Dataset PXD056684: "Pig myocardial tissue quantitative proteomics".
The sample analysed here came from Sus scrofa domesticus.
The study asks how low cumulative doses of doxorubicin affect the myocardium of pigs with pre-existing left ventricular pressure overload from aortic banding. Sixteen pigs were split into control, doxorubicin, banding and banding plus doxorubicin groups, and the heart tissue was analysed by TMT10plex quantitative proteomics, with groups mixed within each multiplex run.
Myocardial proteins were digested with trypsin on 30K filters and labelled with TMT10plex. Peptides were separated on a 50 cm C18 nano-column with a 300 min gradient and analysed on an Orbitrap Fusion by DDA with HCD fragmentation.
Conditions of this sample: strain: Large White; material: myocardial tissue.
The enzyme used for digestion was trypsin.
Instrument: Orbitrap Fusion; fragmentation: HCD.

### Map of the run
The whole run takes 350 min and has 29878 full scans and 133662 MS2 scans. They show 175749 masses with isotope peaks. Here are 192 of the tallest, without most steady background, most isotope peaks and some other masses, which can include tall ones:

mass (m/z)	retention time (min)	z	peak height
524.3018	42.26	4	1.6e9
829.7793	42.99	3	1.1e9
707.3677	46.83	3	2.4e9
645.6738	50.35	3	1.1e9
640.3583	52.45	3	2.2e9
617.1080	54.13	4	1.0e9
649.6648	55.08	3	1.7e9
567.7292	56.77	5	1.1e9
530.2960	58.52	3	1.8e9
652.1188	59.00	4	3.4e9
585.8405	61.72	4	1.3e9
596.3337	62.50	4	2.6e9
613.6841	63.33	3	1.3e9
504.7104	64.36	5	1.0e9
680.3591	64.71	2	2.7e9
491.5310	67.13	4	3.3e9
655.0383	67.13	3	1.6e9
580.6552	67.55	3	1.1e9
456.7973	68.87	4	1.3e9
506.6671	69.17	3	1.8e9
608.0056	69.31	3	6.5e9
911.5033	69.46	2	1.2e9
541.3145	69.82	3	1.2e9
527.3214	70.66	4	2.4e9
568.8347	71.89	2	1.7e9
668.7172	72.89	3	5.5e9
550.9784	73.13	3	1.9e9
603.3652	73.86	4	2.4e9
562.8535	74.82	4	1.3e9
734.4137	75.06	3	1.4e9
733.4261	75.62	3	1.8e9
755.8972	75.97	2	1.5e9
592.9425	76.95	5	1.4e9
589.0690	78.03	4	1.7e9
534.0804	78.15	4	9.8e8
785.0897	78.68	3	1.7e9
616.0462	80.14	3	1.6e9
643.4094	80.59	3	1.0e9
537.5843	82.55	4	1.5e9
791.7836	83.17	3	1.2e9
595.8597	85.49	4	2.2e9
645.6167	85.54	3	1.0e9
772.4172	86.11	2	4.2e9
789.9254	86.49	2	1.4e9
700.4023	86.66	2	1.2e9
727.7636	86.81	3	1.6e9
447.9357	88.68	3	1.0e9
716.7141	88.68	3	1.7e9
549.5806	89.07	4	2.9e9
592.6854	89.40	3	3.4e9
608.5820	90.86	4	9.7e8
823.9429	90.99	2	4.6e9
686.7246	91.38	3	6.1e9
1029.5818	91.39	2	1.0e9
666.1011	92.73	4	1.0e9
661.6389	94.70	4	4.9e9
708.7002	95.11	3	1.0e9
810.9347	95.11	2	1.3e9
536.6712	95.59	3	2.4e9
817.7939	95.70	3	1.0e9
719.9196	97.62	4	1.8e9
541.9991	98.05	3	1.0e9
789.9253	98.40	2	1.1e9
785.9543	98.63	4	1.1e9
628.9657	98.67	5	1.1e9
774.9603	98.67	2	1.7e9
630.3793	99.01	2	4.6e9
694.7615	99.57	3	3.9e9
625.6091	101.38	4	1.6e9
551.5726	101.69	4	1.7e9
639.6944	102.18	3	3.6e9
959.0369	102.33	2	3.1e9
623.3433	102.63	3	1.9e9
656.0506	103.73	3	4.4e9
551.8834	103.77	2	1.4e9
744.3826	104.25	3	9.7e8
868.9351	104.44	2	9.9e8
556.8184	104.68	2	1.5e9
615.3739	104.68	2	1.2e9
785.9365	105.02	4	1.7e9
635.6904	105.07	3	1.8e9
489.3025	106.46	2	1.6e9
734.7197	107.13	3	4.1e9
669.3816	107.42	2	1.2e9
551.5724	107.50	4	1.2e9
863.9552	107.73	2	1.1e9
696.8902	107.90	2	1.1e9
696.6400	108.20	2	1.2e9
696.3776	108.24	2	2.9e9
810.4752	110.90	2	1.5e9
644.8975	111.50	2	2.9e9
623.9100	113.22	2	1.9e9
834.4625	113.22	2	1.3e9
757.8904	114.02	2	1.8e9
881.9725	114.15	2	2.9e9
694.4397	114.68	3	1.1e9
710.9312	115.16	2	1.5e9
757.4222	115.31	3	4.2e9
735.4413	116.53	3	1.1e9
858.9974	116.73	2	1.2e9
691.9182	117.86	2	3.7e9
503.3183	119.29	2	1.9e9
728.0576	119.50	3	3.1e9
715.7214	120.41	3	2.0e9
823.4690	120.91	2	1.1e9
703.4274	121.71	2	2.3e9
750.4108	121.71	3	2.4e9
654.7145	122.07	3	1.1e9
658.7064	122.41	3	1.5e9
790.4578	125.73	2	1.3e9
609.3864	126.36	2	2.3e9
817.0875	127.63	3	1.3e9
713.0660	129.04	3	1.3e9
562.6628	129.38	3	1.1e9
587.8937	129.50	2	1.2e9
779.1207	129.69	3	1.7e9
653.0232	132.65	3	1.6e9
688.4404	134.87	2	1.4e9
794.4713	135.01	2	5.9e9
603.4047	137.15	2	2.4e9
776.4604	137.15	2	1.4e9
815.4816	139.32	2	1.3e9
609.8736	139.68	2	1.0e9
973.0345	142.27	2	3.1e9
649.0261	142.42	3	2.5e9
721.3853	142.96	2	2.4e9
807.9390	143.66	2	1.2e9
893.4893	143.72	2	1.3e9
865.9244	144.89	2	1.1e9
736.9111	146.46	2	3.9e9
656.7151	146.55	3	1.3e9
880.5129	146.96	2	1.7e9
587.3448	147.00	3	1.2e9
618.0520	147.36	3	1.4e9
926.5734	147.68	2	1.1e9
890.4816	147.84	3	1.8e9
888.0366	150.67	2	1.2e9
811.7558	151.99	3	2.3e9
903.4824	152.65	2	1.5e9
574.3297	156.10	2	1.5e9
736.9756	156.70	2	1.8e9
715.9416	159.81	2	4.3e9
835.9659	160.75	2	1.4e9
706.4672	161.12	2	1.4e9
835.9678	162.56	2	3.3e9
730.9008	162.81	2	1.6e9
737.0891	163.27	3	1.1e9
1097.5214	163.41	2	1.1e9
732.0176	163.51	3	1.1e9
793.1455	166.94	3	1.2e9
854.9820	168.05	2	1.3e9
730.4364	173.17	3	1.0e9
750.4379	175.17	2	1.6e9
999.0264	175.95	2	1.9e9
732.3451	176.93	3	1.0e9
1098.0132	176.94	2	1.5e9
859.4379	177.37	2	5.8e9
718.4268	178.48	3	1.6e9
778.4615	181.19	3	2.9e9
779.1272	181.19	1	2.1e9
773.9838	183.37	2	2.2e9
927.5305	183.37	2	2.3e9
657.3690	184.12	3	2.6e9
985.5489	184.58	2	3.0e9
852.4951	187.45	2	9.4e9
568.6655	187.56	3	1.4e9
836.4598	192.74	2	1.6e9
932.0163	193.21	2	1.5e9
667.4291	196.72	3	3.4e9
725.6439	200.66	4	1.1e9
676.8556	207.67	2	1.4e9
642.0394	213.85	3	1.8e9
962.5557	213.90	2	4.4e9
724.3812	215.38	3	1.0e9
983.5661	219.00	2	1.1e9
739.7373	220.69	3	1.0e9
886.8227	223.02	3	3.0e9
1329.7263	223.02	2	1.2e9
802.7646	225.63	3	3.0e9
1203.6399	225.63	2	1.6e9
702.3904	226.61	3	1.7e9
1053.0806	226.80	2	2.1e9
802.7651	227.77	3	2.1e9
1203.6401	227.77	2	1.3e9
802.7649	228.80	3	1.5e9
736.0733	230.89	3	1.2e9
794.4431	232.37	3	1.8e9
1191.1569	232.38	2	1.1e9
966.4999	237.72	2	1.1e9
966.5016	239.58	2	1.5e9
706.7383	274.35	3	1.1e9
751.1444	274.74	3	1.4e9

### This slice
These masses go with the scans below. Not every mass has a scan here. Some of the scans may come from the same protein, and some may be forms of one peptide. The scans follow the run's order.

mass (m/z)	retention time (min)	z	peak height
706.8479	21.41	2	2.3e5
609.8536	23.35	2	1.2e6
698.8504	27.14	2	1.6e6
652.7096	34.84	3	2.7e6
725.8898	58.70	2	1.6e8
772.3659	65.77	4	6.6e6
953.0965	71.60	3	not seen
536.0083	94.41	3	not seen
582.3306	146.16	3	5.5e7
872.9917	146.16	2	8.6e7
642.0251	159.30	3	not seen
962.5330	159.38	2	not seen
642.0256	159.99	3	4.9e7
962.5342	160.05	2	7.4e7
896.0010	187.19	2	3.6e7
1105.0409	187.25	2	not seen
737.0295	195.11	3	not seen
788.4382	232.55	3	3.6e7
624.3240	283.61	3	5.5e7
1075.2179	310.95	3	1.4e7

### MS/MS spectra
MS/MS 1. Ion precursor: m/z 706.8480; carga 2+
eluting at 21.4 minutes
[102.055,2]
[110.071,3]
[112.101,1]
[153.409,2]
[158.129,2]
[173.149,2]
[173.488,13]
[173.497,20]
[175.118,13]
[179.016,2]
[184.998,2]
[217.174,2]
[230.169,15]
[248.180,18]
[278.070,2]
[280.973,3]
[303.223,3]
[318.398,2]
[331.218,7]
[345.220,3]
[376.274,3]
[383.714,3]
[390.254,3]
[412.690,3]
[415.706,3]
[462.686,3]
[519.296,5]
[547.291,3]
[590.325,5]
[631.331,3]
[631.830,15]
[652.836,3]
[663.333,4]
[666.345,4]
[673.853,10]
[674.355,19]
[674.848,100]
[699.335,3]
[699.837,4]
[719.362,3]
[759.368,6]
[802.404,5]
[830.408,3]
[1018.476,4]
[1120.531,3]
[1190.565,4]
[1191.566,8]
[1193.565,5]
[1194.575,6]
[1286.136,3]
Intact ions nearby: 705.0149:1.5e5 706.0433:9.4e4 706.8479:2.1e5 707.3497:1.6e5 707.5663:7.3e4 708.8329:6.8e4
Rank 1: [TMT6plex]-TSEM[Oxidation]EASSAVR
Posterior probability: 90%
Protein: Titin (A0A8D1CN76)
Marked peaks:
  674.848 precursor-CH4SO++
  230.169 whole tag
  175.118 y1
  331.218 b1
  759.368 b5-CH4SO
  802.404 y8-CH4SO
  590.325 y6
  1018.476 y10-CH4SO
  830.408 b6-CH4SO
  719.362 y7
  547.291 b3
  390.254 a2
  345.220 y3
  303.223 a1
  102.055 imm. E

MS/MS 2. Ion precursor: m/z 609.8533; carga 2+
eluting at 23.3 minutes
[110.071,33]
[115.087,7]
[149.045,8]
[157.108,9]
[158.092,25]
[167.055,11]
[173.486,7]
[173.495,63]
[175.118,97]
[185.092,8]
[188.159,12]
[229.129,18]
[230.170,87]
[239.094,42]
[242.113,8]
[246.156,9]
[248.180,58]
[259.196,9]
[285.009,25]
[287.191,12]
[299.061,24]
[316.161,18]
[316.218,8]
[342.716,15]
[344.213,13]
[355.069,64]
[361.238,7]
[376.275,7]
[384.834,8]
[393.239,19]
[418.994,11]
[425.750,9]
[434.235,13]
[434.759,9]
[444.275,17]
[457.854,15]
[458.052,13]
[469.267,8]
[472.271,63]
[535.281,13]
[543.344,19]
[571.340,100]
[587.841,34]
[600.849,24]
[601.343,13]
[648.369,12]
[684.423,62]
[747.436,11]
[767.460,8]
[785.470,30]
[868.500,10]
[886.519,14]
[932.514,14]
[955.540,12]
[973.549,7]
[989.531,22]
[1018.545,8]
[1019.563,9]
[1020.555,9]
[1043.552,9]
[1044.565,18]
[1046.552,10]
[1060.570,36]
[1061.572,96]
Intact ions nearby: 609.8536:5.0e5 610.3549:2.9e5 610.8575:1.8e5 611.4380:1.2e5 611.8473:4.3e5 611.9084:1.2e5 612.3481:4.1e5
Rank 1: [TMT6plex]-GGQVITTSAR
Posterior probability: 99%
Protein: Titin (A0A8D1CN76)
Marked peaks:
  571.340 b4
  175.118 y1
  230.170 whole tag
  472.271 b3
  684.423 b5
  785.470 b6
  158.092 y1-NH3
  600.849 precursor-H2O++
  543.344 a4
  316.161 y3-NH3
  229.129 y2-NH3
  444.275 a3
  932.514 y9
  886.519 b7
  344.213 b2
  601.343 precursor-NH3++
  535.281 y5
  434.235 y4
  648.369 y6
  287.191 b1
  955.540 b8-H2O
  747.436 y7
  868.500 b7-H2O
  246.156 y2
  259.196 a1
  157.108 y1-H2O
  767.460 b6-H2O
  316.218 a2
  973.549 b8

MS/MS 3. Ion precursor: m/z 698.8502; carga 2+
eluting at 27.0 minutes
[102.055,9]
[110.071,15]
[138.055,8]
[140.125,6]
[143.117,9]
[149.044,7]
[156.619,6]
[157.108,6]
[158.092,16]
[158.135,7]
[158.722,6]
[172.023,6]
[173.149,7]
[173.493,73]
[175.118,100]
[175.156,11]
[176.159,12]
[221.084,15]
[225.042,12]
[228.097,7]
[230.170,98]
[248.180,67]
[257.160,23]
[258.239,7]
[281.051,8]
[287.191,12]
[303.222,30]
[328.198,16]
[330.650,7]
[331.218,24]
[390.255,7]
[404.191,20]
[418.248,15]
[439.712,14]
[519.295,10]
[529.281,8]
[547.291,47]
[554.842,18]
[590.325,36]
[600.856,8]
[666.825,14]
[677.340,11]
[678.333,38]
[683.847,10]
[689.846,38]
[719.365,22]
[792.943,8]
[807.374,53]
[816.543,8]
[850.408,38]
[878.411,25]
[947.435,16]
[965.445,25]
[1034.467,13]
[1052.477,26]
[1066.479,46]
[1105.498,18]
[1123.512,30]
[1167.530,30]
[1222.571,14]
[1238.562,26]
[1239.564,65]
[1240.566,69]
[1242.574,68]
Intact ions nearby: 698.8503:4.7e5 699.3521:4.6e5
Against scan 1, the neutral mass is about 16.00 Da lighter. The peaks in common include that scan's b1, b3, y1, y6 and y7.
Rank 1: [TMT6plex]-TSEMEASSAVR
Posterior probability: 99%
Protein: Titin (A0A8D1CN76)
Marked peaks:
  175.118 y1
  230.170 whole tag
  807.374 b5
  547.291 b3
  1066.479 y10
  678.333 b4
  689.846 precursor-H2O++
  850.408 y8
  590.325 y6
  303.222 a1
  1123.512 b9
  1052.477 b8
  878.411 b6
  965.445 b7
  331.218 b1
  257.160 y2-NH3
  719.365 y7
  1105.498 b9-H2O
  158.092 y1-NH3
  328.198 y3-NH3
  947.435 b7-H2O
  418.248 b2
  1222.571 b10
  1034.467 b8-H2O
  102.055 imm. E
  529.281 b3-H2O
  390.255 a2
  157.108 y1-H2O

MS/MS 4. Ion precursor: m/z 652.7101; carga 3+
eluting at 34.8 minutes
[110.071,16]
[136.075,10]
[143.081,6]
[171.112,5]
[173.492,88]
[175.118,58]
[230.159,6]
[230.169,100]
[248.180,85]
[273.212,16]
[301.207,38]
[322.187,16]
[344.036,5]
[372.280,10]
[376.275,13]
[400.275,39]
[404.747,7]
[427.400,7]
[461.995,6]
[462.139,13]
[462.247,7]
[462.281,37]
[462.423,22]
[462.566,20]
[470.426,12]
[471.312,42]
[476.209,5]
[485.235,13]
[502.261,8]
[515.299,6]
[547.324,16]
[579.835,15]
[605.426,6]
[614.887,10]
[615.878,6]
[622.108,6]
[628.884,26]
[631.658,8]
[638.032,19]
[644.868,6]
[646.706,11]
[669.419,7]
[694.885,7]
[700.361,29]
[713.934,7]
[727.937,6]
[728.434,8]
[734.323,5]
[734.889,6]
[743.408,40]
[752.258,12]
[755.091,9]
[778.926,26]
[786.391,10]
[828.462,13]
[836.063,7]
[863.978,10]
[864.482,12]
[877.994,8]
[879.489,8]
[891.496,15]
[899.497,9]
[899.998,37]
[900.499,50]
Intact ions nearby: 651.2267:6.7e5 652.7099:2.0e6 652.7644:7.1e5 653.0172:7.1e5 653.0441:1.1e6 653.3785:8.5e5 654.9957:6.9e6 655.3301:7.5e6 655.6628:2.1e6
Rank 1: [TMT6plex]-AVAPTETK[TMT6plex]PTPTER
Posterior probability: 99%
Protein: Titin (A0A8D1CN76)
Marked peaks:
  230.169 whole tag
  175.118 y1
  471.312 b3
  743.408 y11++
  400.275 b2
  301.207 b1
  700.361 y6
  628.884 b8++
  778.926 y12++
  273.212 a1
  579.835 y8++
  891.496 b13++
  828.462 y13++
  485.235 y4-NH3
  646.706 precursor-H2O+++
  372.280 a2
  899.497 b7
  502.261 y4
  728.434 b10++ iso1
  694.885 y10++
  734.889 y11-NH3++
  727.937 b10++

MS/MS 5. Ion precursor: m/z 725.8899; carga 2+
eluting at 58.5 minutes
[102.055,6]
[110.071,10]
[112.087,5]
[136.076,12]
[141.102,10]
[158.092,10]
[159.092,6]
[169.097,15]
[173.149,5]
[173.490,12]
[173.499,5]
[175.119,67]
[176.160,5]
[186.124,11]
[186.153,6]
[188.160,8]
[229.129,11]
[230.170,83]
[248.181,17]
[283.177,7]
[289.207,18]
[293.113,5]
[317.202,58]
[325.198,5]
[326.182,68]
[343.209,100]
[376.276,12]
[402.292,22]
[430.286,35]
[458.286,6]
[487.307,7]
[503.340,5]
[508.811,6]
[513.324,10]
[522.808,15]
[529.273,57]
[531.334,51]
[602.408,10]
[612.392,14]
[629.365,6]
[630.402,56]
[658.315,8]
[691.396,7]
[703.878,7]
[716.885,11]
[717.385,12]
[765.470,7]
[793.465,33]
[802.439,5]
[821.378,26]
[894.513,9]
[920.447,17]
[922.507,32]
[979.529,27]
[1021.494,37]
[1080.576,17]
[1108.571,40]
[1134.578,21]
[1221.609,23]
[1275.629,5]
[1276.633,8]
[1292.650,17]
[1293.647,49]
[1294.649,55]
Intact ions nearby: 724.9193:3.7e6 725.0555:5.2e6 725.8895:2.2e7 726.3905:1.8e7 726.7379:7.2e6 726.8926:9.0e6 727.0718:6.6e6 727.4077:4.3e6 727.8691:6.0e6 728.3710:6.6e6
Rank 1: [TMT6plex]-SITVYEGEPAR
Posterior probability: 99%
Protein: Titin (A0A8D1CN76)
Marked peaks:
  343.209 y3
  230.170 whole tag
  326.182 y3-NH3
  175.119 y1
  317.202 b1
  529.273 y5
  630.402 b4
  531.334 b3
  1108.571 b8
  1021.494 y9
  430.286 b2
  793.465 b5
  922.507 b6
  979.529 b7
  821.378 y7
  402.292 a2
  1134.578 y10
  289.207 a1
  920.447 y8
  1080.576 a8
  169.097 internal PA
  612.392 b4-H2O
  136.076 imm. Y
  717.385 precursor-H2O++ iso1
  229.129 y2-NH3
  716.885 precursor-H2O++
  141.102 internal PA-CO
  602.408 a4
  513.324 b3-H2O
  158.092 y1-NH3
  894.513 a6
  658.315 y6
  765.470 a5
  102.055 imm. E
  325.198 y3-H2O
  112.087 imm. R-NH3
  293.113 internal YE
  503.340 a3

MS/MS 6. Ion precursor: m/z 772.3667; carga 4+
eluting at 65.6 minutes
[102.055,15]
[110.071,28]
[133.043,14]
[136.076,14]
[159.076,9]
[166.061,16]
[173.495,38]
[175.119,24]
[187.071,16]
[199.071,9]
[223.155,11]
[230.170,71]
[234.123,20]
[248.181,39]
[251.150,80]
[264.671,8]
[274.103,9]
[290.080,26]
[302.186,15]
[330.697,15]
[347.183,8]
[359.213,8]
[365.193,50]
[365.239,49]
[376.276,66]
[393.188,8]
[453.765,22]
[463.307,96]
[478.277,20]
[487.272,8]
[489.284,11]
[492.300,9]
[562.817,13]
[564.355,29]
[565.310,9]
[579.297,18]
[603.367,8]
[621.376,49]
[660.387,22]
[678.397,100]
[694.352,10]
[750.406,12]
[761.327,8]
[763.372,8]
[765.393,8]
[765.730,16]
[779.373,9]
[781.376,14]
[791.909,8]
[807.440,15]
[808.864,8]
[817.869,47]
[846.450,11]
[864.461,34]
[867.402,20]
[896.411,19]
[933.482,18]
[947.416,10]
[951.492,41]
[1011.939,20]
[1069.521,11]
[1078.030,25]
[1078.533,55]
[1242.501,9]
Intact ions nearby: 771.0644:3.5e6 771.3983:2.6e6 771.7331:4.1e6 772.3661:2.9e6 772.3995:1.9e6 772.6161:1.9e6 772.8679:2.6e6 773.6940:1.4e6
Rank 1: [TMT6plex]-IHNLSESDC[Carbamidomethyl]GEYVC[Carbamidomethyl]EISGEGGTSK[TMT6plex]
Posterior probability: 99%
Protein: Titin (A0A8D1CN76)
Marked peaks:
  678.397 y5
  463.307 y2
  230.170 whole tag
  376.276 y1
  365.193 internal HNL
  621.376 y4
  817.869 b12++
  951.492 y8
  864.461 y7
  564.355 y3
  110.071 imm. H
  290.080 internal C[Carbamidomethyl]E
  660.387 y5-H2O
  867.402 b13++
  1011.939 b15++
  933.482 y8-H2O
  187.071 internal GE
  330.697 y5-H2O++
  807.440 y6
  302.186 y4-H2O++
  102.055 imm. E
  136.076 imm. Y
  133.043 imm. C(cam)
  223.155 y2-H2O++
  846.450 y7-H2O
  947.416 b14++
  159.076 internal GT
  274.103 internal SGE
  603.367 y4-H2O
  808.864 b12-H2O++

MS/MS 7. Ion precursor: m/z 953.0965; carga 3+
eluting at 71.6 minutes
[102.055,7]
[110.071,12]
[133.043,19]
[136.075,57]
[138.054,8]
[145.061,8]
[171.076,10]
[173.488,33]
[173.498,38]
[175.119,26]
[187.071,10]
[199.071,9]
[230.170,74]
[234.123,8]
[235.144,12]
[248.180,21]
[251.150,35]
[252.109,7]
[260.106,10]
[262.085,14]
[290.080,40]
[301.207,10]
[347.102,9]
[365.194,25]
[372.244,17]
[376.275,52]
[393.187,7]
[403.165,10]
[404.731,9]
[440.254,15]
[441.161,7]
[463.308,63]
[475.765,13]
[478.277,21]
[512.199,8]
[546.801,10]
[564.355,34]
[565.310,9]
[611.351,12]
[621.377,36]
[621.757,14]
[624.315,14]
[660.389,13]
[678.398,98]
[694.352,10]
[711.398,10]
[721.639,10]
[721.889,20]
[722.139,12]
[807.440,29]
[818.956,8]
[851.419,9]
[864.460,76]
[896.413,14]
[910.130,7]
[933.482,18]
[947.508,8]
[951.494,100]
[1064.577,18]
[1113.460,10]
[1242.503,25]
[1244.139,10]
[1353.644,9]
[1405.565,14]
Compared with scan 6, the neutral mass is about 229.17 Da lighter. Recurring here: that scan's y1, y2, y3, y4, y5, y6, y7 and y8.
Rank 1: IHNLSESDC[Carbamidomethyl]GEYVC[Carbamidomethyl]EISGEGGTSK[TMT6plex]
Posterior probability: 99%
Protein: Titin (A0A8D1CN76)
Marked peaks:
  951.494 y8
  678.398 y5
  864.460 y7
  230.170 whole tag
  463.308 y2
  136.075 imm. Y
  376.275 y1
  290.080 internal C[Carbamidomethyl]E
  621.377 y4
  251.150 b2
  564.355 y3
  807.440 y6
  1242.503 b11
  365.194 b3
  478.277 b4
  133.043 imm. C(cam)
  933.482 y8-H2O
  1064.577 y9
  621.757 b11++
  1405.565 b12
  262.085 internal C[Carbamidomethyl]E-CO
  896.413 b8
  660.389 y5-H2O
  110.071 imm. H
  694.352 b6
  403.165 internal C[Carbamidomethyl]EI
  1113.460 b10
  187.071 internal GE
  260.106 internal VC[Carbamidomethyl]
  1353.644 y11
  565.310 b5
  347.102 internal C[Carbamidomethyl]GE
  145.061 internal SG
  252.109 internal HN
  102.055 imm. E

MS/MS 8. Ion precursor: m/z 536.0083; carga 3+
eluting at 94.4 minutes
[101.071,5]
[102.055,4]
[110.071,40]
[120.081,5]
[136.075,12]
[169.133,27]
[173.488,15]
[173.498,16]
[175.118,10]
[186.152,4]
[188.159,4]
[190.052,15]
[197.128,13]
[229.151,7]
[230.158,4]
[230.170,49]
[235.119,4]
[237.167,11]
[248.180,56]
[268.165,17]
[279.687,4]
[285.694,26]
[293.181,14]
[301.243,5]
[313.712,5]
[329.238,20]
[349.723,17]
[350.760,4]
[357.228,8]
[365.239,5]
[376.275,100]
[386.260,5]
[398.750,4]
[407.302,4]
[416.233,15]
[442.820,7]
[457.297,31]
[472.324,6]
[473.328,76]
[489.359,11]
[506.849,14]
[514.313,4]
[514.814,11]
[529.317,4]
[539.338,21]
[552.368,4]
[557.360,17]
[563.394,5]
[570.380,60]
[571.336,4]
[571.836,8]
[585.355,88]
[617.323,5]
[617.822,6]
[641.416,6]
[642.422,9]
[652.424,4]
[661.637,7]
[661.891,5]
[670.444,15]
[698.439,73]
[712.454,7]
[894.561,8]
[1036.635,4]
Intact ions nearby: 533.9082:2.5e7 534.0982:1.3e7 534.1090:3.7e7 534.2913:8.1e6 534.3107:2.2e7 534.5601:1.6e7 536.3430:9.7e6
Rank 1: [TMT6plex]-VQQLPVAAPPK[TMT6plex]
Posterior probability: 99%
Protein: Titin (A0A8D1CN76)
Marked peaks:
  376.275 y1
  585.355 b3
  473.328 y2
  698.439 b4
  570.380 y3
  230.170 whole tag
  457.297 b2
  169.133 internal PV-CO
  285.694 y3++
  329.238 b1
  268.165 internal PVA
  557.360 a3
  670.444 a4
  197.128 internal PV
  237.167 y2++
  894.561 b6
  712.454 y5
  641.416 y4
  301.243 a1
  101.071 imm. Q
  552.368 y3-H2O
  1036.635 b8

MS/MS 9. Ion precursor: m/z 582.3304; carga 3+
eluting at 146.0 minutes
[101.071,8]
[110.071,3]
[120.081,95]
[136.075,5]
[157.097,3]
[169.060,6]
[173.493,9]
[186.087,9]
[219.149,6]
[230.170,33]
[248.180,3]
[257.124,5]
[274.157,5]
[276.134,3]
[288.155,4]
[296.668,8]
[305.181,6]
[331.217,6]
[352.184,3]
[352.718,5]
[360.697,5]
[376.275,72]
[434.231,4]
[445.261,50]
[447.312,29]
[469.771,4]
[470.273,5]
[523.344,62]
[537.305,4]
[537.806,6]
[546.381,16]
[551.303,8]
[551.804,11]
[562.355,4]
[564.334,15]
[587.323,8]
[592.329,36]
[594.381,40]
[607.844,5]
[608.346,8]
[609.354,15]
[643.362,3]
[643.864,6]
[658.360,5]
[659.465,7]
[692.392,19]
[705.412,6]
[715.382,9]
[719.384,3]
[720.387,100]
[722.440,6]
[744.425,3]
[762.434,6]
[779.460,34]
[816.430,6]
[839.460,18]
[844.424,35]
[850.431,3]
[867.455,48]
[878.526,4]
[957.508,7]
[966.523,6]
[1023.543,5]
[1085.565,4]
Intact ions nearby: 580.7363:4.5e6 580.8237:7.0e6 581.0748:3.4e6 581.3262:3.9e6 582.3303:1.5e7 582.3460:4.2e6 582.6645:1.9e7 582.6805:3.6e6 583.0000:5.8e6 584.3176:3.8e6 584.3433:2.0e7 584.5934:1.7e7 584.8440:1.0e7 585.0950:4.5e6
Rank 1: [TMT6plex]-TNFQFVGQAFK[TMT6plex]
Posterior probability: 99%
Protein: Titin (A0A8D1CN76)
Marked peaks:
  720.387 b4
  120.081 imm. F
  376.275 y1
  523.344 y2
  445.261 b2
  867.455 b5
  594.381 y3
  592.329 b3
  779.460 y5
  230.170 whole tag
  692.392 a4
  839.460 a5
  564.334 a3
  186.087 internal GQ
  101.071 imm. Q
  762.434 y5-NH3
  331.217 b1
  705.412 y4-NH3
  966.523 b6
  722.440 y4
  1023.543 b7
  257.124 internal GQA
  878.526 y6
  276.134 internal FQ
  157.097 internal VG
  850.431 b5-NH3
Looks chimeric with: [TMT6plex]-LEDAGEIQLVAK[TMT6plex] (3+), giving y2 447.312, y3 546.381, b3 587.323, b4 658.360, y4 659.465, b5 715.382, b6 844.424, b7 957.508, b8 1085.565

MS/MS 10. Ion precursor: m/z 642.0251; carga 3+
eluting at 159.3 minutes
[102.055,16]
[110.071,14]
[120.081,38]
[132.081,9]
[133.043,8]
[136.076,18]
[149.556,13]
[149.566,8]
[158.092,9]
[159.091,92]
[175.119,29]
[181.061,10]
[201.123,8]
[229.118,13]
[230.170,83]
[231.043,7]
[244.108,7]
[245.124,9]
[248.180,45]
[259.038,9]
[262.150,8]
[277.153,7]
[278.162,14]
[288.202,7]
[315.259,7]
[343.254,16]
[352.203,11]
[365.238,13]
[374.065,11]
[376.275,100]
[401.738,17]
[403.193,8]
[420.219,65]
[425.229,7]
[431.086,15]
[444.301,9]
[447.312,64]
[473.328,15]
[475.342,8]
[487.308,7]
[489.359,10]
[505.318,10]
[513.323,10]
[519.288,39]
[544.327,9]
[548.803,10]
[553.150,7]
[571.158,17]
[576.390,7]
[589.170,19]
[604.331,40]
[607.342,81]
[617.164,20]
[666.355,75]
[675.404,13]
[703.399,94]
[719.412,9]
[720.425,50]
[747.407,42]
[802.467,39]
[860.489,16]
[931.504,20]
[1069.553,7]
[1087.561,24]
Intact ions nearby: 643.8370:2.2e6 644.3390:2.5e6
Rank 1: [TMT6plex]-LTC[Carbamidomethyl]VVESSVLC[Carbamidomethyl]AK[TMT6plex]
Posterior probability: 99%
Protein: Titin (A0A8D1CN76)
Marked peaks:
  376.275 y1
  703.399 b4
  230.170 whole tag
  607.342 y3
  447.312 y2
  720.425 y4
  604.331 b3
  802.467 b5
  1087.561 b8-H2O
  931.504 b6
  401.738 y5-NH3++
  343.254 b1
  102.055 imm. E
  675.404 a4
  352.203 y4-NH3++
  444.301 b2
  133.043 imm. C(cam)
  315.259 a1

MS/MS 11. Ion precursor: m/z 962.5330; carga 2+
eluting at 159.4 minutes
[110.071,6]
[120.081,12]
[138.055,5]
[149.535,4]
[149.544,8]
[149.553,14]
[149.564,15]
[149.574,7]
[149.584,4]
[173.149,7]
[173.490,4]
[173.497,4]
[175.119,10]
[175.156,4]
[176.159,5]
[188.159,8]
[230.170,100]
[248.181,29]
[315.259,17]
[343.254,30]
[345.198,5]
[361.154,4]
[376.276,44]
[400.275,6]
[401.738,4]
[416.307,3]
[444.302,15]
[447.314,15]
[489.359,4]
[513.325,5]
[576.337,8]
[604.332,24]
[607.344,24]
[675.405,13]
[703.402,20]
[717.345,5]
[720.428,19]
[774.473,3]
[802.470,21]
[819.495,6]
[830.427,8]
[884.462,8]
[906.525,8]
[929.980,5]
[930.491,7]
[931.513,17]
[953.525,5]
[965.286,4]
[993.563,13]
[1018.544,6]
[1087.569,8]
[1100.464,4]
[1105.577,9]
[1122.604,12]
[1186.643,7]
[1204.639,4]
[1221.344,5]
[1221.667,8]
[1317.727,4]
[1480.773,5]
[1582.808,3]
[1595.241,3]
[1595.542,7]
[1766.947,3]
The same neutral mass as scan 10, in a different charge state and at about the same time. The peaks in common include that scan's b3, b4, b5, b6, y1, y2, y3 and y4.
Rank 1: [TMT6plex]-LTC[Carbamidomethyl]VVESSVLC[Carbamidomethyl]AK[TMT6plex]
Posterior probability: 99%
Protein: Titin (A0A8D1CN76)
Marked peaks:
  230.170 whole tag
  376.276 y1
  343.254 b1
  604.332 b3
  607.344 y3
  802.470 b5
  703.402 b4
  720.428 y4
  315.259 a1
  931.513 b6
  444.302 b2
  447.314 y2
  993.563 y7
  675.405 a4
  1122.604 y8
  1105.577 b8
  906.525 y6
  576.337 a3
  1221.667 y9
  1087.569 b8-H2O
  1186.643 b9-H2O
  819.495 y5
  1018.544 b7
  1480.773 y11
  953.525 precursor-H2O++
  1317.727 b10
  361.154 internal TC[Carbamidomethyl]V
  1204.639 b9
  774.473 a5
  416.307 a2

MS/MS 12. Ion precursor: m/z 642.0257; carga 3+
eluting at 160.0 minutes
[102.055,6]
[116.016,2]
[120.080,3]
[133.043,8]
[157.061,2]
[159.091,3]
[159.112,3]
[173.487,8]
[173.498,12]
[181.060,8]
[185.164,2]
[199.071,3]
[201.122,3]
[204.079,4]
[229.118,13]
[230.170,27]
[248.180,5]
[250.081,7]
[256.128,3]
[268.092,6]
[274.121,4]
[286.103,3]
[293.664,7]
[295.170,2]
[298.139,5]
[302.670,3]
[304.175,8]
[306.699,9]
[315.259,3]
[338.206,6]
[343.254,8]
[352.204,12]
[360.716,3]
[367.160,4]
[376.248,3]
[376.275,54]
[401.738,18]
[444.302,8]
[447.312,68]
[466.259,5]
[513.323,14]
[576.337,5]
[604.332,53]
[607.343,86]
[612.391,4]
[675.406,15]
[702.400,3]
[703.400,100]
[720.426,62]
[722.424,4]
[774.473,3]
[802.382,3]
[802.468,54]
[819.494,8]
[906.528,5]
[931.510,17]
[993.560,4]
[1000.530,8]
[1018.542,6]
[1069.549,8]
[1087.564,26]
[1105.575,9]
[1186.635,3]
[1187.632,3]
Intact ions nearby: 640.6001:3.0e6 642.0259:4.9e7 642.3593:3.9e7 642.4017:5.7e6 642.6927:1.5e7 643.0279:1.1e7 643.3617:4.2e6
Same precursor as scan 10. Recurring here: scan 10's b3, b4, b5, b6, y1, y2, y3 and y4.
Rank 1: [TMT6plex]-LTC[Carbamidomethyl]VVESSVLC[Carbamidomethyl]AK[TMT6plex]
Posterior probability: 99%
Protein: Titin (A0A8D1CN76)
Marked peaks:
  703.400 b4
  607.343 y3
  447.312 y2
  720.426 y4
  802.468 b5
  376.275 y1
  604.332 b3
  230.170 whole tag
  1087.564 b8-H2O
  401.738 y5-NH3++
  931.510 b6
  675.406 a4
  229.118 internal VE
  352.204 y4-NH3++
  1105.575 b8
  343.254 b1
  133.043 imm. C(cam)
  444.302 b2
  304.175 y3++
  819.494 y5
  1000.530 b7-H2O
  1018.542 b7
  102.055 imm. E
  906.528 y6
  576.337 a3
  274.121 internal LC[Carbamidomethyl]
  993.560 y7
  315.259 a1
  774.473 a5
  201.122 internal VE-CO
  1187.632 b9-H2O iso1
  1186.635 b9-H2O
  360.716 y4++

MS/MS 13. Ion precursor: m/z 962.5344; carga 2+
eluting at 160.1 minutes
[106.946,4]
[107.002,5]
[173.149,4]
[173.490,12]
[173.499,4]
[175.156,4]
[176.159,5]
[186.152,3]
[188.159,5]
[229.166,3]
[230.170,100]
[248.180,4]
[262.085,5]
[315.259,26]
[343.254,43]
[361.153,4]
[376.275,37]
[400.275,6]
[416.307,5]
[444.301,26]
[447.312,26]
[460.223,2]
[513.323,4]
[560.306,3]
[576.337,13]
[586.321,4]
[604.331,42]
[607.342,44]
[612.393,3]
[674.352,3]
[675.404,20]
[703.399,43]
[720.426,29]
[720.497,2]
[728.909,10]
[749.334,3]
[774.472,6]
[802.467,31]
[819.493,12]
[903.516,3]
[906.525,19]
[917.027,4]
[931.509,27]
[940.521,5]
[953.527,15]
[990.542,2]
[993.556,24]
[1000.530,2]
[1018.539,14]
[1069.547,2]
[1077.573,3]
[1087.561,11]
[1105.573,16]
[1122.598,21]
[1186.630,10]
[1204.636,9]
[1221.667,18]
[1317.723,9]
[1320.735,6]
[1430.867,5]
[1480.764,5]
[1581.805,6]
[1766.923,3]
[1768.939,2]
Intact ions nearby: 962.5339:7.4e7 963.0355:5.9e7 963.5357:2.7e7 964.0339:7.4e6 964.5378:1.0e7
Same neutral mass as scan 10, at another charge. The peaks in common include that scan's b3, b4, b5, b6, y1, y2, y3 and y4.
Rank 1: [TMT6plex]-LTC[Carbamidomethyl]VVESSVLC[Carbamidomethyl]AK[TMT6plex]
Posterior probability: 99%
Protein: Titin (A0A8D1CN76)
Marked peaks:
  230.170 whole tag
  607.342 y3
  703.399 b4
  343.254 b1
  604.331 b3
  376.275 y1
  802.467 b5
  720.426 y4
  931.509 b6
  444.301 b2
  447.312 y2
  315.259 a1
  993.556 y7
  1122.598 y8
  675.404 a4
  906.525 y6
  1221.667 y9
  1105.573 b8
  953.527 precursor-H2O++
  1018.539 b7
  576.337 a3
  819.493 y5
  1087.561 b8-H2O
  1186.630 b9-H2O
  1317.723 b10
  1204.636 b9
  774.472 a5
  1320.735 y10
  1581.805 y12
  262.085 internal TC[Carbamidomethyl]
  416.307 a2
  1480.764 y11
  361.153 internal TC[Carbamidomethyl]V
  586.321 b3-H2O
  1077.573 a8
  903.516 a6
  990.542 a7
  1000.530 b7-H2O
  460.223 internal TC[Carbamidomethyl]VV

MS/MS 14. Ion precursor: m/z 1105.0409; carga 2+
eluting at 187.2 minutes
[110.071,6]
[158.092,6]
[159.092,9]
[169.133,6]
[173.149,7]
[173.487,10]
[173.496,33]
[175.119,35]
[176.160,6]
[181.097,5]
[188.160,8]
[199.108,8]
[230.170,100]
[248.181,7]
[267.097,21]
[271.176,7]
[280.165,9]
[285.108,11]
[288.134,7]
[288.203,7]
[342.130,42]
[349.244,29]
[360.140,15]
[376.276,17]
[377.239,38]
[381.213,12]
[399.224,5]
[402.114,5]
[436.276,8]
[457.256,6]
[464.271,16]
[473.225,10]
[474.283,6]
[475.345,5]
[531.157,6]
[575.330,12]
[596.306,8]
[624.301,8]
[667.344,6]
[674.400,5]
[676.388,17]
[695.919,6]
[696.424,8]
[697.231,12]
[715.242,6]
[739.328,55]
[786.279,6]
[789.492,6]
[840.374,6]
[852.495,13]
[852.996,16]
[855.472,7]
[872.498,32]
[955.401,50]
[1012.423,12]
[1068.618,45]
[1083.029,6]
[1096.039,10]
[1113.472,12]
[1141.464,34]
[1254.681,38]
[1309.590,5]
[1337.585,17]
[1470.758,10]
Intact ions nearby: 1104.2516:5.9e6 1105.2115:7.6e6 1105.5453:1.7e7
Rank 1: [TMT6plex]-FSC[Carbamidomethyl]DTDGEPVPTVTWLR
Posterior probability: 99%
Protein: Titin (A0A8D1CN76)
Marked peaks:
  230.170 whole tag
  739.328 b4
  955.401 b6
  1068.618 y9
  1254.681 y11
  377.239 b1
  175.119 y1
  1141.464 b8
  872.498 y7
  349.244 a1
  1337.585 b10
  464.271 b2
  1113.472 a8
  1012.423 b7
  575.330 y4
  1096.039 precursor-H2O++
  1470.758 y13
  159.092 imm. W
  436.276 a2
  199.108 internal PT
  596.306 a3
  624.301 b3
  288.134 internal TW
  271.176 y2-NH3
  855.472 y7-NH3
  288.203 y2
  474.283 y3
  457.256 y3-NH3
  158.092 y1-NH3
  840.374 b5
  674.400 y5
  181.097 internal PT-H2O
  399.224 internal PTVT
  1309.590 a10

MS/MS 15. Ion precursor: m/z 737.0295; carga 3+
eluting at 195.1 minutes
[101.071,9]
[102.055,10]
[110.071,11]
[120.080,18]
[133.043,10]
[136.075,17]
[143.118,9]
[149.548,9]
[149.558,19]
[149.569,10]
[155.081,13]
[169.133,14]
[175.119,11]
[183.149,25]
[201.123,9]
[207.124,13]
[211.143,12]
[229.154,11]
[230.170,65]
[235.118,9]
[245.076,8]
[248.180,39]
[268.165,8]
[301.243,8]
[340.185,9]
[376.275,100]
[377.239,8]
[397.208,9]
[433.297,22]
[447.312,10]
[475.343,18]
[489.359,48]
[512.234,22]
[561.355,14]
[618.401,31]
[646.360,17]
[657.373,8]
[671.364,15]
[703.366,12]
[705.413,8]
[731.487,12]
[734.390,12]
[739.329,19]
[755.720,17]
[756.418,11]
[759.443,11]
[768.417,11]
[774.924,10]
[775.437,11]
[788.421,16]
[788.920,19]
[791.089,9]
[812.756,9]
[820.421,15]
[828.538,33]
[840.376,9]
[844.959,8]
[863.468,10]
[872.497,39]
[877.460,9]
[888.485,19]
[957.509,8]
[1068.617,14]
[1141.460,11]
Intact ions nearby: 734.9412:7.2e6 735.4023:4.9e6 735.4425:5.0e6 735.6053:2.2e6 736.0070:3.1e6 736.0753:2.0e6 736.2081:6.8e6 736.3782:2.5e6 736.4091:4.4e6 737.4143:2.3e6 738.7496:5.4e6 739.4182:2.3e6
The same neutral mass as scan 14, at another charge, but 8 min later. The peaks in common include that scan's b1, b4, b5, b8, y1, y7 and y9.
Rank 1: [TMT6plex]-FSC[Carbamidomethyl]DTDGEPVPTVTWLR
Posterior probability: 90%
Protein: Titin (A0A8D1CN76)
Marked peaks:
  230.170 whole tag
  872.497 y7
  739.329 b4
  120.080 imm. F
  1068.617 y9
  1141.460 b8
  175.119 y1
  775.437 y6
  102.055 imm. E
  133.043 imm. C(cam)
  840.376 b5
  657.373 y5-NH3
  377.239 b1
Looks chimeric with: [TMT6plex]-TVTDLEC[Carbamidomethyl]VVTGLQQGK[TMT6plex] (3+), giving y1 376.275, y2 433.297, y3 561.355, b4 646.360, b5 759.443, b6 888.485

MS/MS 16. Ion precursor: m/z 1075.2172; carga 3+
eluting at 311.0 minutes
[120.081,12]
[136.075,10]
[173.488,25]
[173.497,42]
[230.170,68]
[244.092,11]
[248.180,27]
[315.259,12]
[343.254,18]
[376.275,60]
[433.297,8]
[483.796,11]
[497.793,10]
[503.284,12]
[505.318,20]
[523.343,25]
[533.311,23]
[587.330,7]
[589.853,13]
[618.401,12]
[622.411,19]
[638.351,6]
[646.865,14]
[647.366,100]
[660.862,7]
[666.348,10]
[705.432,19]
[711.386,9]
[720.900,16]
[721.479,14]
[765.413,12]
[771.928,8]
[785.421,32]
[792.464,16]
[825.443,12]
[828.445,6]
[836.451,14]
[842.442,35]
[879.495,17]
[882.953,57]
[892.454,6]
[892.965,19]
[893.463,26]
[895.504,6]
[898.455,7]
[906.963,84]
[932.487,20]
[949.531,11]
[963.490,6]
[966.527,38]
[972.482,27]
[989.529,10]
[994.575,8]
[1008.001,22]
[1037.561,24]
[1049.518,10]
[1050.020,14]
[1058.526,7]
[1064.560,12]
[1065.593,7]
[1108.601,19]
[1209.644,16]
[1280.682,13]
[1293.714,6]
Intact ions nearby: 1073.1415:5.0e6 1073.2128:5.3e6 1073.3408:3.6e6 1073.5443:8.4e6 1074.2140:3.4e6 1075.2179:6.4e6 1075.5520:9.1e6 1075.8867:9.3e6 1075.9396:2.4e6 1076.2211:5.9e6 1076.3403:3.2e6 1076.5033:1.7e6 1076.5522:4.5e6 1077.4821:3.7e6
Rank 1: [TMT6plex]-STFEISSVQASDEGTYSVVIENSEGK[TMT6plex] isolated at M+2
Posterior probability: 40%
Protein: Titin (A0A8D1CN76), if the peptide is right
Marked peaks:
  230.170 whole tag
  376.275 y1
  893.463 y6 iso1
  120.081 imm. F
  503.284 y7++
  136.075 imm. Y
  433.297 y2
  963.490 b7-H2O
  892.454 y6

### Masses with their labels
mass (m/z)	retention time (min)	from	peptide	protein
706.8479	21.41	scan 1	[TMT6plex]-TSEM[Oxidation]EASSAVR	Titin (A0A8D1CN76)
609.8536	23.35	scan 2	[TMT6plex]-GGQVITTSAR	Titin (A0A8D1CN76)
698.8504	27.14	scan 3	[TMT6plex]-TSEMEASSAVR	Titin (A0A8D1CN76)
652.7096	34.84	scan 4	[TMT6plex]-AVAPTETK[TMT6plex]PTPTER	Titin (A0A8D1CN76)
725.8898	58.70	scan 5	[TMT6plex]-SITVYEGEPAR	Titin (A0A8D1CN76)
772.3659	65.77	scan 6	[TMT6plex]-IHNLSESDC[Carbamidomethyl]GEYVC[Carbamidomethyl]EISGEGGTSK[TMT6plex]	Titin (A0A8D1CN76)
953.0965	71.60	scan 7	IHNLSESDC[Carbamidomethyl]GEYVC[Carbamidomethyl]EISGEGGTSK[TMT6plex]	Titin (A0A8D1CN76)
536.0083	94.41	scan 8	[TMT6plex]-VQQLPVAAPPK[TMT6plex]	Titin (A0A8D1CN76)
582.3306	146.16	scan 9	[TMT6plex]-TNFQFVGQAFK[TMT6plex]	Titin (A0A8D1CN76)
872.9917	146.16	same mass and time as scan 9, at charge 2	[TMT6plex]-TNFQFVGQAFK[TMT6plex]	Titin (A0A8D1CN76)
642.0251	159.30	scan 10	[TMT6plex]-LTC[Carbamidomethyl]VVESSVLC[Carbamidomethyl]AK[TMT6plex]	Titin (A0A8D1CN76)
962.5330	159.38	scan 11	[TMT6plex]-LTC[Carbamidomethyl]VVESSVLC[Carbamidomethyl]AK[TMT6plex]	Titin (A0A8D1CN76)
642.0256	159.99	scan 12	[TMT6plex]-LTC[Carbamidomethyl]VVESSVLC[Carbamidomethyl]AK[TMT6plex]	Titin (A0A8D1CN76)
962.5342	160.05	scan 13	[TMT6plex]-LTC[Carbamidomethyl]VVESSVLC[Carbamidomethyl]AK[TMT6plex]	Titin (A0A8D1CN76)
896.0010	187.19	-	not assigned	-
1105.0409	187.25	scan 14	[TMT6plex]-FSC[Carbamidomethyl]DTDGEPVPTVTWLR	Titin (A0A8D1CN76)
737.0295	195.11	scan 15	[TMT6plex]-FSC[Carbamidomethyl]DTDGEPVPTVTWLR	Titin (A0A8D1CN76)
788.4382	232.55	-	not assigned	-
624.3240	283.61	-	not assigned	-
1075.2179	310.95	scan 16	[TMT6plex]-STFEISSVQASDEGTYSVVIENSEGK[TMT6plex] isolated at M+2 (only a guess)	Titin (A0A8D1CN76), if the peptide is right

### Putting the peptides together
- Scans 1, 2, 3, 4, 5, 6, 7, 8, 9, 10, 11, 12, 13, 14 and 15: 9 peptides of Titin (A0A8D1CN76). These scans cover residues 26099-26109, 26166-26203, 26294-26318, 26334-26346 and 26377-26411 of its 27023 residues. Scan 16 may belong here too.